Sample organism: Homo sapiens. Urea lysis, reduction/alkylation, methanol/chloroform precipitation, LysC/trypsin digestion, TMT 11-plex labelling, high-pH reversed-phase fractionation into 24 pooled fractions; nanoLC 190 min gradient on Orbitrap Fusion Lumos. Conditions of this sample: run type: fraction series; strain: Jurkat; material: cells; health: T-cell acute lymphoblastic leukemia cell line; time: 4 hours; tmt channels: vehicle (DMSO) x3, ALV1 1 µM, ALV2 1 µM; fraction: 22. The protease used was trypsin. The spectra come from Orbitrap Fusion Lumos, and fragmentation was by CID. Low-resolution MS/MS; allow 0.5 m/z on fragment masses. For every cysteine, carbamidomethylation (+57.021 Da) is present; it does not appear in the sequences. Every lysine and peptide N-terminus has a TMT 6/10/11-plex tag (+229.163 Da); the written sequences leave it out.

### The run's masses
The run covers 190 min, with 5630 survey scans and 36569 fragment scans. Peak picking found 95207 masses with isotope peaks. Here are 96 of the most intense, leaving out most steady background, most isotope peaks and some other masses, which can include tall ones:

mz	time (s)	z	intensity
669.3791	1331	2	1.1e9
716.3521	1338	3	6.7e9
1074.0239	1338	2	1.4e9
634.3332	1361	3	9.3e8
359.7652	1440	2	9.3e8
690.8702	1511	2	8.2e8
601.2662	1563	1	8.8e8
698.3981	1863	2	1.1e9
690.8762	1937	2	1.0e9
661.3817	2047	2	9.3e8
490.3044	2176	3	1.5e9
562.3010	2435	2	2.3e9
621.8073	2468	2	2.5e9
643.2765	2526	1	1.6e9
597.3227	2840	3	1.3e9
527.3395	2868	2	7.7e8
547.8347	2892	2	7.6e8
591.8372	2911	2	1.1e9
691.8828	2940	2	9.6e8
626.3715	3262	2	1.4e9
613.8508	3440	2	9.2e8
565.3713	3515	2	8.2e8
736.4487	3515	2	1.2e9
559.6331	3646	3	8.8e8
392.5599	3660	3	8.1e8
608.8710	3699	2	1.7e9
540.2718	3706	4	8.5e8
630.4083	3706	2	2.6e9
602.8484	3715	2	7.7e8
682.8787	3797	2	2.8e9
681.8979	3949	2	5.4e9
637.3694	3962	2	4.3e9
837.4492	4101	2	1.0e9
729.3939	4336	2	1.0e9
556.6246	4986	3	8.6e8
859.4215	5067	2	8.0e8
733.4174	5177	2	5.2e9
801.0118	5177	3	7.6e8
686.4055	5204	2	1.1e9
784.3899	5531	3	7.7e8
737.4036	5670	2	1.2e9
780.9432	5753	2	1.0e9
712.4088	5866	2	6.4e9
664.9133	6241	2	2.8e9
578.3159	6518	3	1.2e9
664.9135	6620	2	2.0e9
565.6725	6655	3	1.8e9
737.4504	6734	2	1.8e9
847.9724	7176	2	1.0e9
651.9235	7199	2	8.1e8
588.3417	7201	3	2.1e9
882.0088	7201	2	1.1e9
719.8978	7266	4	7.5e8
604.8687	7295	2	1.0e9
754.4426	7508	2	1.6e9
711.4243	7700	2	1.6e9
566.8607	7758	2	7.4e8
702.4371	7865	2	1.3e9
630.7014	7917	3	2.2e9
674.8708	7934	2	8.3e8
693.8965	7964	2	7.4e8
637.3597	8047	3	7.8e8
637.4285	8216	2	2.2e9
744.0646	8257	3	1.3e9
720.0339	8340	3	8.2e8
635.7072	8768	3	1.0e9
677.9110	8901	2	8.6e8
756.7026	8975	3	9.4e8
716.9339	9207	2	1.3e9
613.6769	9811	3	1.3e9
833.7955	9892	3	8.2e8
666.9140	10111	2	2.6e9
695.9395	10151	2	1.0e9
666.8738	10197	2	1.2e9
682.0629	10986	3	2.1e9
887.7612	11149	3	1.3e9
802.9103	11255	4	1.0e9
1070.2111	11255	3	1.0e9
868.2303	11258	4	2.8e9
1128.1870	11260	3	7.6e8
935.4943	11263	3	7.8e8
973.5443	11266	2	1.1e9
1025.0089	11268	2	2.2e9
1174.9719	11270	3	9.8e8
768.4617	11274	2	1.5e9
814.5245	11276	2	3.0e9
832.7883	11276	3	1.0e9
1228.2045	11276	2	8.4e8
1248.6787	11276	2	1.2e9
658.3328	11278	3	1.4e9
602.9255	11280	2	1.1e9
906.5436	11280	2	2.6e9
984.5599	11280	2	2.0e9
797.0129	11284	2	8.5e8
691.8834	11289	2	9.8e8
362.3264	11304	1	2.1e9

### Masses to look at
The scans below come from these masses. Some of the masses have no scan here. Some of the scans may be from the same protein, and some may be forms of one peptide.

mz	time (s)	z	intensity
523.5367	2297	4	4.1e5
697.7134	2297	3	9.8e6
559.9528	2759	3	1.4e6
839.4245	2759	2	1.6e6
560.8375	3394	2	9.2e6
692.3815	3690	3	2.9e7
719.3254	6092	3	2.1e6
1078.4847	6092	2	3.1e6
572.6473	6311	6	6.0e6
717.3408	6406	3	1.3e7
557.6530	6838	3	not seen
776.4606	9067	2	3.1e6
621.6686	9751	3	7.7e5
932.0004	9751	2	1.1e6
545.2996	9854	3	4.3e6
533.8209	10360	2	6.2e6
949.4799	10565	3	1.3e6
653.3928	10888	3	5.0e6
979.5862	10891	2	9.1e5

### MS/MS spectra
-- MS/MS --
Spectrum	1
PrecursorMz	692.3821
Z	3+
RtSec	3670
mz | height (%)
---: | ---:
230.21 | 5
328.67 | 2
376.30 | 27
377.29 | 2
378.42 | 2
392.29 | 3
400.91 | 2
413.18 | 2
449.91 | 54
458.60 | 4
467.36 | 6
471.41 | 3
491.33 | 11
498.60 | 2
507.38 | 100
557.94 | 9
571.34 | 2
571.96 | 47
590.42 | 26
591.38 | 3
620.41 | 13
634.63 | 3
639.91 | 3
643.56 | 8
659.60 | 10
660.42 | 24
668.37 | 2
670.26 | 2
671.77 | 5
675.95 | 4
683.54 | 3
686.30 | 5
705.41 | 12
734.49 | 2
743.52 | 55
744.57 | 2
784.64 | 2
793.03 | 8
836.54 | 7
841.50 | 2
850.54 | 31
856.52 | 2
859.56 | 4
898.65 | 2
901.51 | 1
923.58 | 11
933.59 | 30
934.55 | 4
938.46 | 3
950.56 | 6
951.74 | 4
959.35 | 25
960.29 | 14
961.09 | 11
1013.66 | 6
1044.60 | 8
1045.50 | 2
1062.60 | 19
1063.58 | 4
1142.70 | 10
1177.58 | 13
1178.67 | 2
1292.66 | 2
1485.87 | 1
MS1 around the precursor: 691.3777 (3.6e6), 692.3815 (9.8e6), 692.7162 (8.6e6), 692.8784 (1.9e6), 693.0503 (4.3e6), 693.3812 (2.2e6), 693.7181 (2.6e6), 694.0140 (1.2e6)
Assigned peaks: 376.30 y1, 377.29 y1 13C, 392.29 b3^2, 449.91 b4^2, 467.36 y6^2, 491.33 y2, 507.38 b5^2, 571.96 b6^2, 590.42 y3, 591.38 y3 13C, 620.41 b7^2, 705.41 y4, 743.52 b9^2, 793.03 b10^2, 836.54 y5, 850.54 b11^2, 898.65 b4, 933.59 y6, 934.55 y6 13C, 1013.66 b5, 1044.60 y7-18, 1045.50 y7-18 13C, 1062.60 y7, 1063.58 y7 13C, 1142.70 b6, 1177.58 y8, 1178.67 y8 13C, 1292.66 y9, 1485.87 b9
Putative peptide: PKVDDEPMDVDK
Certainty: secure
Source protein: Protein Red (IK, Q13123)

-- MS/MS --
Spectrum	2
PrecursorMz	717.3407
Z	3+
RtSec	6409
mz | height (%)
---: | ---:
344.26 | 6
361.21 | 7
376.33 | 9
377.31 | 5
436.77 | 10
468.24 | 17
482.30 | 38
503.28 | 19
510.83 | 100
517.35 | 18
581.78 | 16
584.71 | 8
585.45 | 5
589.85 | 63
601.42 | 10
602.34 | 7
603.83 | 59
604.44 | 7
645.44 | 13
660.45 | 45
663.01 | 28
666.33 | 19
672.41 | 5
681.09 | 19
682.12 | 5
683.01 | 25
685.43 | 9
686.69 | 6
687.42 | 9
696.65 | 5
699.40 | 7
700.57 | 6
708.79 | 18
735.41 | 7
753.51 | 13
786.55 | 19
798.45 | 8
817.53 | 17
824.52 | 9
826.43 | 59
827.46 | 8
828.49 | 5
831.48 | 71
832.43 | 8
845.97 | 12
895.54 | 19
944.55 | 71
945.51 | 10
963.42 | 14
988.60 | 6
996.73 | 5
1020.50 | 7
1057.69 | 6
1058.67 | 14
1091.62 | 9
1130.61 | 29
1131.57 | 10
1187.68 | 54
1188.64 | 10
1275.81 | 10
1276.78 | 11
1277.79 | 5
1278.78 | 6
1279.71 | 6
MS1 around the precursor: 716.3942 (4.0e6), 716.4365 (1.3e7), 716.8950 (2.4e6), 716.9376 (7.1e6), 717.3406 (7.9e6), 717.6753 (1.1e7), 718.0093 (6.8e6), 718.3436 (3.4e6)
Assigned peaks: 344.26 y2-17, 361.21 y2, 482.30 b6^2, 503.28 b3, 510.83 b7^2, 517.35 y4, 585.45 y10-18^2, 603.83 b8^2, 645.44 y5, 660.45 b9^2, 663.01 y11^2, 666.33 b4, 699.40 y6-17, 753.51 b11^2, 798.45 a5, 817.53 b12^2, 824.52 y13^2, 826.43 b5, 827.46 b5 13C, 831.48 y7, 832.43 y7 13C, 845.97 b13^2, 895.54 b14^2, 944.55 y8, 963.42 b6, 988.60 b15^2, 1020.50 b7, 1130.61 y9, 1131.57 y9 13C, 1187.68 y10, 1188.64 y10 13C
Putative peptide: SGEYCHGWLDAQGVWR
Certainty: secure
Source protein: Protein shisa-2 homolog (SHISA2, Q6UWI4)

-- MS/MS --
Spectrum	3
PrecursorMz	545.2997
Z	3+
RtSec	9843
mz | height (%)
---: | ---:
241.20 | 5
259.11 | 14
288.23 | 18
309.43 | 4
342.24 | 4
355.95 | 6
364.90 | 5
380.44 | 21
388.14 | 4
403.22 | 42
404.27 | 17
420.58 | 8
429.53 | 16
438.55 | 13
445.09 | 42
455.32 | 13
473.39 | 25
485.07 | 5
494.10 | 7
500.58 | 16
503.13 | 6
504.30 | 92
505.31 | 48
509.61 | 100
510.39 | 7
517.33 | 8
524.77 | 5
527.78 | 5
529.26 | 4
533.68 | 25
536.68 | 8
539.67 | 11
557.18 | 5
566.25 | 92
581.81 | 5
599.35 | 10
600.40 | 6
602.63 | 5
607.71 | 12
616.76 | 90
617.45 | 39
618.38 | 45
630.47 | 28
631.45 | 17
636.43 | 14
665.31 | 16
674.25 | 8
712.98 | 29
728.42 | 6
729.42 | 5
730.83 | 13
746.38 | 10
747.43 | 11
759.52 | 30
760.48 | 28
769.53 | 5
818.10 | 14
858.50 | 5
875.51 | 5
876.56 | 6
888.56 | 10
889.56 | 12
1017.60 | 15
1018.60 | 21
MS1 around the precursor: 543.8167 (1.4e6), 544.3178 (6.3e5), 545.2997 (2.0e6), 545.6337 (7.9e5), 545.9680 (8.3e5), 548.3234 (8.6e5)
Assigned peaks: 288.23 y2, 309.43 y5^2, 364.90 y6-18^2, 380.44 b5^2, 403.22 y3, 438.55 y7^2, 445.09 b6^2, 504.30 y4, 509.61 b7^2, 517.33 b3, 539.67 precursor-18^3, 566.25 b8^2, 599.35 y5-18, 616.76 b9^2, 617.45 y5, 630.47 b4, 728.42 y6-18, 730.83 b11^2, 746.38 y6, 759.52 b5, 858.50 y7-17, 875.51 y7, 888.56 b6, 1017.60 b7
Putative peptide: VTSLEEELTDLR
Certainty: secure
Source protein: FK506-binding protein 15 (FKBP15, Q5T1M5)

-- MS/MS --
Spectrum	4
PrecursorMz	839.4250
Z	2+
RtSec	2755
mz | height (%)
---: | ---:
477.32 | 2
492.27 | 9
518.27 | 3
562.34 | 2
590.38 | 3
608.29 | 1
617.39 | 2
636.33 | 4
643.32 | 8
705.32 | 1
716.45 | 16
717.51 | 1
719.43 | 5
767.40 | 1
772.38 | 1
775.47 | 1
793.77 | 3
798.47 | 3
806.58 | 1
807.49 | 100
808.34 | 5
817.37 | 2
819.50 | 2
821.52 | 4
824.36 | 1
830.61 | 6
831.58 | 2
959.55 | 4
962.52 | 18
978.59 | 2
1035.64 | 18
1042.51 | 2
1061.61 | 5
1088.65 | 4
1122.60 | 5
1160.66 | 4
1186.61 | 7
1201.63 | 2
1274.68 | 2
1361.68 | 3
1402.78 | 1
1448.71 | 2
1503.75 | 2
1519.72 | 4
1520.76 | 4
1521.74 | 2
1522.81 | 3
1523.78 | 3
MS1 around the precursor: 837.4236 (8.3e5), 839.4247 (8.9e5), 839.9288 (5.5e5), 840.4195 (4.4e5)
Assigned peaks: 477.32 b2, 518.27 y4, 562.34 a3, 590.38 b3, 617.39 y5, 716.45 y6, 717.51 y6 13C, 719.43 b4, 959.55 y8, 962.52 b6, 1061.61 b7, 1088.65 y9, 1160.66 b8, 1274.68 b9, 1361.68 y11, 1402.78 b10, 1503.75 b11
Putative peptide: SCIEQDVVNQTR
Certainty: secure
Source protein: Gametocyte-specific factor 1 (GTSF1, Q8WW33)

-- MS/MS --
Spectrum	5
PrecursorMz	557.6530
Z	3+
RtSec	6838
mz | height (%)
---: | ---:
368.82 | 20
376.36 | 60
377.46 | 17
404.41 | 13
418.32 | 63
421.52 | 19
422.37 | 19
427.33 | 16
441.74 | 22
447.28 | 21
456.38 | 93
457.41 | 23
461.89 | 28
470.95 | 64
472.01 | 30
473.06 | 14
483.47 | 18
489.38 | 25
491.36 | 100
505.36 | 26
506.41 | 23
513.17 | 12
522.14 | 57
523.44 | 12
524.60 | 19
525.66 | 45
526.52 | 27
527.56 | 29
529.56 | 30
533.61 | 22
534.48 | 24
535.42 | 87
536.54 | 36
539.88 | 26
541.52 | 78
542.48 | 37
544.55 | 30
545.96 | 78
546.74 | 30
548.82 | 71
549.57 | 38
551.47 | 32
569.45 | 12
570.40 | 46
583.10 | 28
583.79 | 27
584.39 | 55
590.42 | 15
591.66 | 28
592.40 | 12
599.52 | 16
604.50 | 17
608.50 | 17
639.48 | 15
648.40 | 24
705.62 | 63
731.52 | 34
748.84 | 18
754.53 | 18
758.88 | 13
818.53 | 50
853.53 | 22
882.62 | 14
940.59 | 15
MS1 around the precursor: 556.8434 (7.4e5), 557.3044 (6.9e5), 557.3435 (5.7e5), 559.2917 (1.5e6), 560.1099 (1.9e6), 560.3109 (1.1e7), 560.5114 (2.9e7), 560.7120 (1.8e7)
Assigned peaks: 418.32 b7-18^2, 427.33 b7^2, 456.38 y4, 457.41 y4 13C, 470.95 b8^2, 483.47 b3, 544.55 b9^2, 551.47 y10^2, 570.40 b4, 584.39 y5, 599.52 b10-18^2, 608.50 b10^2, 639.48 a5, 731.52 y6, 754.53 b6, 818.53 y7, 853.53 b7, 940.59 b8
Putative peptide: GPVSPSVSFQPLAR
Certainty: secure
Source protein: Mitochondrial antiviral-signaling protein (MAVS, Q7Z434)

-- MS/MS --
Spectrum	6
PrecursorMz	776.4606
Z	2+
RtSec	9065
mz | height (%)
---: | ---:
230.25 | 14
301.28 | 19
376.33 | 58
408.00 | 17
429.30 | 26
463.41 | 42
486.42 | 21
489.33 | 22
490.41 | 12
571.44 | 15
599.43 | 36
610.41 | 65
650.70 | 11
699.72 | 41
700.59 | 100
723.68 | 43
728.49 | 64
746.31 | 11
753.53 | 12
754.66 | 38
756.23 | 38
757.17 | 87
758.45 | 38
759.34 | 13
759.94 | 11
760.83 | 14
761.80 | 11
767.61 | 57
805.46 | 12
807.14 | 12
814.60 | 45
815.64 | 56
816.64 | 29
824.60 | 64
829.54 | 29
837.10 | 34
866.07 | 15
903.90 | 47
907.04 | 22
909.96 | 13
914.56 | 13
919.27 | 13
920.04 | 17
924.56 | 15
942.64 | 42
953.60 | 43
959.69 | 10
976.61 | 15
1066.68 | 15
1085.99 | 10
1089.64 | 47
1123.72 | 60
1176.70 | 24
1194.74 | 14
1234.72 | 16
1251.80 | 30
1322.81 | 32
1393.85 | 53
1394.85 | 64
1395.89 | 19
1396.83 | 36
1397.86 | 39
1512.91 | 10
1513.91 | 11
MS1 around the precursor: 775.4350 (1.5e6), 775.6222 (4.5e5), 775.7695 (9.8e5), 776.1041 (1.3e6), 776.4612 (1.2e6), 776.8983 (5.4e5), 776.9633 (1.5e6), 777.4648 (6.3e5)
Assigned peaks: 301.28 b1, 376.33 y1, 429.30 b2, 463.41 y2, 486.42 b3, 571.44 a4, 599.43 b4, 610.41 y3, 723.68 y4, 728.49 b5, 767.61 precursor-18^2, 824.60 y5, 829.54 b6, 914.56 a7, 924.56 b7-18, 942.64 b7, 953.60 y6, 1066.68 y7, 1089.64 b8, 1123.72 y8, 1176.70 b9, 1234.72 y9-17, 1251.80 y9
Putative peptide: AQGLETLFSK
Certainty: secure
Source protein: Uncharacterized protein ZSWIM9 (ZSWIM9, Q86XI8)

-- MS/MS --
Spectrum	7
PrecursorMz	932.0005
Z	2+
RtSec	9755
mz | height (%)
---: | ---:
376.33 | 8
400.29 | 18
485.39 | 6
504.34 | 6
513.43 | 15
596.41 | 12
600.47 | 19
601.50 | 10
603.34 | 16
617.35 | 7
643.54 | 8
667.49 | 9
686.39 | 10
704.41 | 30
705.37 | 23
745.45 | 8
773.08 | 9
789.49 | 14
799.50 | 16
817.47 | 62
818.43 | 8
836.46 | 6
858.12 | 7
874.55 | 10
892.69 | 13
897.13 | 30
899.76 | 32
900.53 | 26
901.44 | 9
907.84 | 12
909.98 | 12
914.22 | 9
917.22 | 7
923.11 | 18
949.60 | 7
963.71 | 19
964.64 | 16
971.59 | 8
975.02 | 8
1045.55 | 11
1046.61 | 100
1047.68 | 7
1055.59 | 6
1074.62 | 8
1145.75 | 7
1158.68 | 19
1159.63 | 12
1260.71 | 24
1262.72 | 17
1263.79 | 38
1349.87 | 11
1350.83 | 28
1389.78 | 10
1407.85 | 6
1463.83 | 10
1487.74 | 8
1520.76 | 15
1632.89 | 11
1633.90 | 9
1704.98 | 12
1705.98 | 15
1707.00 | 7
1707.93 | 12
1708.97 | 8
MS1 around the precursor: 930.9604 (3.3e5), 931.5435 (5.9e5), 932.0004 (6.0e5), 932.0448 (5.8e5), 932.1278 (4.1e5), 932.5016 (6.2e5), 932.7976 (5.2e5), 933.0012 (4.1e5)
Assigned peaks: 504.34 y5-17, 603.34 b3, 686.39 b4-18, 704.41 b4, 705.37 y7, 789.49 a5, 799.50 b5-18, 817.47 b5, 923.11 precursor-18^2, 949.60 y9, 1045.55 b7, 1046.61 y10, 1047.68 y10 13C, 1158.68 b8, 1159.63 y11, 1260.71 y12, 1389.78 y13, 1520.76 y14
Putative peptide: LMETIPMIPSASTSR
Certainty: secure
Source protein: Protein shisa-2 homolog (SHISA2, Q6UWI4)

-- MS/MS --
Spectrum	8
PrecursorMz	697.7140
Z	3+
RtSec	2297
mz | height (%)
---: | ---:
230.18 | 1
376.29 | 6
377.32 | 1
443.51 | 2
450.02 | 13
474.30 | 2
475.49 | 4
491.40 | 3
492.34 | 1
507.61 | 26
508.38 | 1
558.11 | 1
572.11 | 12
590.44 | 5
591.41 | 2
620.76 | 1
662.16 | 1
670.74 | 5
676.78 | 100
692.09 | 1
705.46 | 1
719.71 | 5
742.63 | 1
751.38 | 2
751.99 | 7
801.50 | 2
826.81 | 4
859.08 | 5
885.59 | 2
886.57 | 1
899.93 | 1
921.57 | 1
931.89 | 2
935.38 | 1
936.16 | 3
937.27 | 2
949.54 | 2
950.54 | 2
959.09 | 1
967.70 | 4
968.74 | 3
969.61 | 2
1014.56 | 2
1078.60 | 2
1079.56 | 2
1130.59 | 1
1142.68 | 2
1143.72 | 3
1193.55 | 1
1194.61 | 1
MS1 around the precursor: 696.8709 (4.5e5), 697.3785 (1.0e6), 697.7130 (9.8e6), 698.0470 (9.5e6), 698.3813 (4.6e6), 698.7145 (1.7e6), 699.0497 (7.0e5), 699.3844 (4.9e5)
Against scan 1, the neutral mass is about 16.00 Da heavier. Recurring here: that scan's b4^2, b5^2, b6, b6^2, y1, y2 and y3. Moved by the same mass, divided by the ion's charge: scan 1's b9^2 to 751.38, y6 to 949.54, y6^2 to 475.49, y7 to 1078.60.
Assigned peaks: 376.29 y1, 377.32 y1 13C, 450.02 b4^2, 475.49 y6^2, 491.40 y2, 492.34 y2 13C, 507.61 b5^2, 572.11 b6^2, 590.44 y3, 591.41 y3 13C, 751.38 b9^2, 949.54 y6, 1078.60 y7, 1142.68 b6
Putative peptide: PKVDDEPM[Oxidation]DVDK
Certainty: secure
Source protein: Protein Red (IK, Q13123)

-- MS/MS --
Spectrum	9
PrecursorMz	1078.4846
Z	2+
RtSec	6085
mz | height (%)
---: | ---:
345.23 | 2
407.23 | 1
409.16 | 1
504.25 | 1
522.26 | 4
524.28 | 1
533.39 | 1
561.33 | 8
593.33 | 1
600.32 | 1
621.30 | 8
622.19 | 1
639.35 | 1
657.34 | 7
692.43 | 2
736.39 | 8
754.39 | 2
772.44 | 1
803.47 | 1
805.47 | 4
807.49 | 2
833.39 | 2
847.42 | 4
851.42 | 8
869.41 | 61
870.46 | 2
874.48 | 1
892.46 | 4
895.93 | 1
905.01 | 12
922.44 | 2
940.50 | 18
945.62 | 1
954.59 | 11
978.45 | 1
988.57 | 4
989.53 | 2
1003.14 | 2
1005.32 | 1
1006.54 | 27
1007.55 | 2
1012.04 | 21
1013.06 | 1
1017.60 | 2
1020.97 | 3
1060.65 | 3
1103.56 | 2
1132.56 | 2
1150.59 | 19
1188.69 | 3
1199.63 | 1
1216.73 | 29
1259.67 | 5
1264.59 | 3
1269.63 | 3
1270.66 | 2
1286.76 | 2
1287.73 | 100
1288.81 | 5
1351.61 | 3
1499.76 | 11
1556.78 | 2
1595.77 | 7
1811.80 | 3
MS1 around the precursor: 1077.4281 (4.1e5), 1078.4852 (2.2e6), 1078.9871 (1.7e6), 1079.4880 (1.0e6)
Assigned peaks: 345.23 b1, 533.39 a3, 561.33 b3, 600.32 y5, 657.34 y6, 805.47 b5, 847.42 b14^2, 851.42 y8-18, 869.41 y8, 870.46 y8 13C, 874.48 b6-18, 892.46 b6, 905.01 b15^2, 922.44 y9-18, 940.50 y9, 954.59 b16^2, 988.57 b7-18, 1006.54 b7, 1007.55 b7 13C, 1012.04 b17^2, 1103.56 b8, 1150.59 y11, 1188.69 a9, 1216.73 b9, 1259.67 a10, 1264.59 y12, 1269.63 b10-18, 1287.73 b10, 1288.81 b10 13C, 1351.61 y13, 1499.76 b12, 1556.78 b13, 1595.77 y15, 1811.80 y17
Putative peptide: DSEPFSNPLAPDGHDVDD
Certainty: secure
Source protein: Protein Red (IK, Q13123)

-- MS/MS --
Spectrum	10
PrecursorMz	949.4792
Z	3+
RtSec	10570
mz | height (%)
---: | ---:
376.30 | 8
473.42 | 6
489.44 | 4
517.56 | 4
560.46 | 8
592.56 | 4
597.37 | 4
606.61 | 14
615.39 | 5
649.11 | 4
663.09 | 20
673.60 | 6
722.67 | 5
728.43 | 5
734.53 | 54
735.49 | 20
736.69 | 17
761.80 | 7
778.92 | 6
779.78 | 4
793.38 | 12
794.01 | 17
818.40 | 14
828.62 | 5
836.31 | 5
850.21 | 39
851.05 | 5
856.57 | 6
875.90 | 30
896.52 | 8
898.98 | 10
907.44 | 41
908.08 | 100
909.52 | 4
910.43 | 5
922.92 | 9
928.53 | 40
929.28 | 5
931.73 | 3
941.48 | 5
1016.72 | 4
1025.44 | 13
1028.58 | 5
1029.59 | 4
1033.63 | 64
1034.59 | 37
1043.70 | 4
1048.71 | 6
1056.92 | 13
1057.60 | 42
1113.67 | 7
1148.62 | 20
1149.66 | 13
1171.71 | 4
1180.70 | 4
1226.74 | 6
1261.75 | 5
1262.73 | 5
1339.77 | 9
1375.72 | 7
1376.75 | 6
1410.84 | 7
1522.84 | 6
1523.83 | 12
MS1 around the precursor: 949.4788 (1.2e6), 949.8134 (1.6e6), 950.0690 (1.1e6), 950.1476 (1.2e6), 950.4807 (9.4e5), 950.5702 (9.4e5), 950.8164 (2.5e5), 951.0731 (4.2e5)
Assigned peaks: 376.30 y1, 517.56 y7^2, 606.61 b8^2, 663.09 b9^2, 734.53 y4, 735.49 y4 13C, 793.38 b11^2, 818.40 y12^2 or y19-18^3, 850.21 b12^2, 907.44 b13^2, 1033.63 y7, 1034.59 y7 13C, 1056.92 b16^2, 1148.62 y8, 1149.66 y8 13C, 1171.71 y18^2, 1261.75 y9, 1262.73 y9 13C, 1375.72 y10, 1376.75 y10 13C, 1522.84 y11
Putative peptide: FQAM[Oxidation]YTSHLFNLDPSDPNFK
Certainty: probable
Source protein: ESF1 homolog (ESF1, Q9H501)

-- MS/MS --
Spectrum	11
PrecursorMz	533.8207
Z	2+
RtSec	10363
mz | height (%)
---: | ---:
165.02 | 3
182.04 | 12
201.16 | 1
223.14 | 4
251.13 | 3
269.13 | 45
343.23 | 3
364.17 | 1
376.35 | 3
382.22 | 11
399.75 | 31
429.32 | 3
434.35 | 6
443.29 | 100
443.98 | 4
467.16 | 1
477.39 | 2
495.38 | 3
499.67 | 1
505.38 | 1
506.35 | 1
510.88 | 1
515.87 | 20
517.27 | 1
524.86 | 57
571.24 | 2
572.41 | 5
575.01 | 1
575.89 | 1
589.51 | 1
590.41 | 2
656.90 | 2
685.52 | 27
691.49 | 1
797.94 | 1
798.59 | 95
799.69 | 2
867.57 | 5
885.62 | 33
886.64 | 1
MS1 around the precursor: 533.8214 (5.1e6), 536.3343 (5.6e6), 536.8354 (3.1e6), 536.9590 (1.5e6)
Assigned peaks: 182.04 y1, 251.13 y2-18, 269.13 y2, 343.23 b1, 382.22 y3, 495.38 y4, 524.86 precursor-18^2, 572.41 b3, 685.52 b4, 798.59 b5, 799.69 b5 13C, 867.57 b6-18, 885.62 b6, 886.64 b6 13C
Putative peptide: LTQILSY
Certainty: secure
Source protein: Protein Red (IK, Q13123)

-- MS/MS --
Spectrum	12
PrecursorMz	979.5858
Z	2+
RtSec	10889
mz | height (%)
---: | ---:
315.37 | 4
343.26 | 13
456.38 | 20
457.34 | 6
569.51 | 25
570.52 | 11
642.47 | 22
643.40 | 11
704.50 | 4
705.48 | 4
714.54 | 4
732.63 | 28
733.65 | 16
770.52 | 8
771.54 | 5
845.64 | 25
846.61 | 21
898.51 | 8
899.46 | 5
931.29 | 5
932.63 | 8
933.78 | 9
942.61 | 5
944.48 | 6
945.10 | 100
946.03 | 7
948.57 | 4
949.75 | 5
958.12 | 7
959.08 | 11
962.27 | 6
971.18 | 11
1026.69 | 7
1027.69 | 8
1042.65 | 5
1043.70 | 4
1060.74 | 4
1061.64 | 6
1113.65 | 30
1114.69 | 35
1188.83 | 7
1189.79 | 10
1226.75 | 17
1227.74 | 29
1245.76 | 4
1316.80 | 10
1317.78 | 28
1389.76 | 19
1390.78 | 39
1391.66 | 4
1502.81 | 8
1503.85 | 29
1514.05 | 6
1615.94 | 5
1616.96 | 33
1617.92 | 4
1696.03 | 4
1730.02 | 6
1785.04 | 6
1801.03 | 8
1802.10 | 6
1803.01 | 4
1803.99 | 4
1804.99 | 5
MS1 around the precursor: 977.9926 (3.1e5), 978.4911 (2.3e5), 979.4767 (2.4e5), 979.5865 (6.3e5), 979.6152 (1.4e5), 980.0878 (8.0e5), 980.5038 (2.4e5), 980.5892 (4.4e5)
Assigned peaks: 315.37 a1, 343.26 b1, 456.38 b2, 457.34 b2 13C, 569.51 b3, 570.52 b3 13C, 642.47 y6, 643.40 y6 13C, 704.50 a4, 714.54 b4-18, 732.63 b4, 733.65 b4 13C, 770.52 y7, 845.64 b5, 898.51 y8, 899.46 y8 13C, 932.63 b6, 1026.69 y9, 1042.65 b7-18, 1060.74 b7, 1113.65 y10, 1188.83 b8, 1226.75 y11, 1316.80 b9, 1389.76 y12, 1502.81 y13, 1615.94 y14, 1696.03 b13-17
Putative peptide: ILLYISQQQPVTVAR
Certainty: secure
Source protein: FK506-binding protein 15 (FKBP15, Q5T1M5)

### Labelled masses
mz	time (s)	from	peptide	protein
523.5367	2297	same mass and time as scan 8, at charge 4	PKVDDEPM[Oxidation]DVDK	IK
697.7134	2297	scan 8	PKVDDEPM[Oxidation]DVDK	IK
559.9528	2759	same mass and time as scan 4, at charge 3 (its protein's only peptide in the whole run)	SCIEQDVVNQTR	GTSF1 (rests on one peptide)
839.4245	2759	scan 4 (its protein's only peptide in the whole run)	SCIEQDVVNQTR	GTSF1 (rests on one peptide)
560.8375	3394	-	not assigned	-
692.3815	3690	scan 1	PKVDDEPMDVDK	IK
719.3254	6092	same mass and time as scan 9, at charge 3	DSEPFSNPLAPDGHDVDD	IK
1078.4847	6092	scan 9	DSEPFSNPLAPDGHDVDD	IK
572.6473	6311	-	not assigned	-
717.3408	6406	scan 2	SGEYCHGWLDAQGVWR	SHISA2
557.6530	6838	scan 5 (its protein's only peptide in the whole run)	GPVSPSVSFQPLAR	MAVS (rests on one peptide)
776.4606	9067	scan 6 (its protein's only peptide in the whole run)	AQGLETLFSK	ZSWIM9 (rests on one peptide)
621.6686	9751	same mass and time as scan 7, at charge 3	LMETIPMIPSASTSR	SHISA2
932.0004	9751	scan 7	LMETIPMIPSASTSR	SHISA2
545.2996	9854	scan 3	VTSLEEELTDLR	FKBP15
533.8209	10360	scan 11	LTQILSY	IK
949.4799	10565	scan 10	FQAM[Oxidation]YTSHLFNLDPSDPNFK	ESF1
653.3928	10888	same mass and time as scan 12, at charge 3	ILLYISQQQPVTVAR	FKBP15
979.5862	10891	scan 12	ILLYISQQQPVTVAR	FKBP15

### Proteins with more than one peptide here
- Scans 1, 8, 9 and 11: 3 peptides of Protein Red (IK, Q13123). These scans cover residues 5-22, 282-288 and 387-398 of its 557 residues.
- Scans 2 and 7: 2 peptides of Protein shisa-2 homolog (SHISA2, Q6UWI4). These scans cover residues 34-49 and 160-174 of its 295 residues.
- Scans 3 and 12: 2 peptides of FK506-binding protein 15 (FKBP15, Q5T1M5). These scans cover residues 111-125 and 722-733 of its 1219 residues.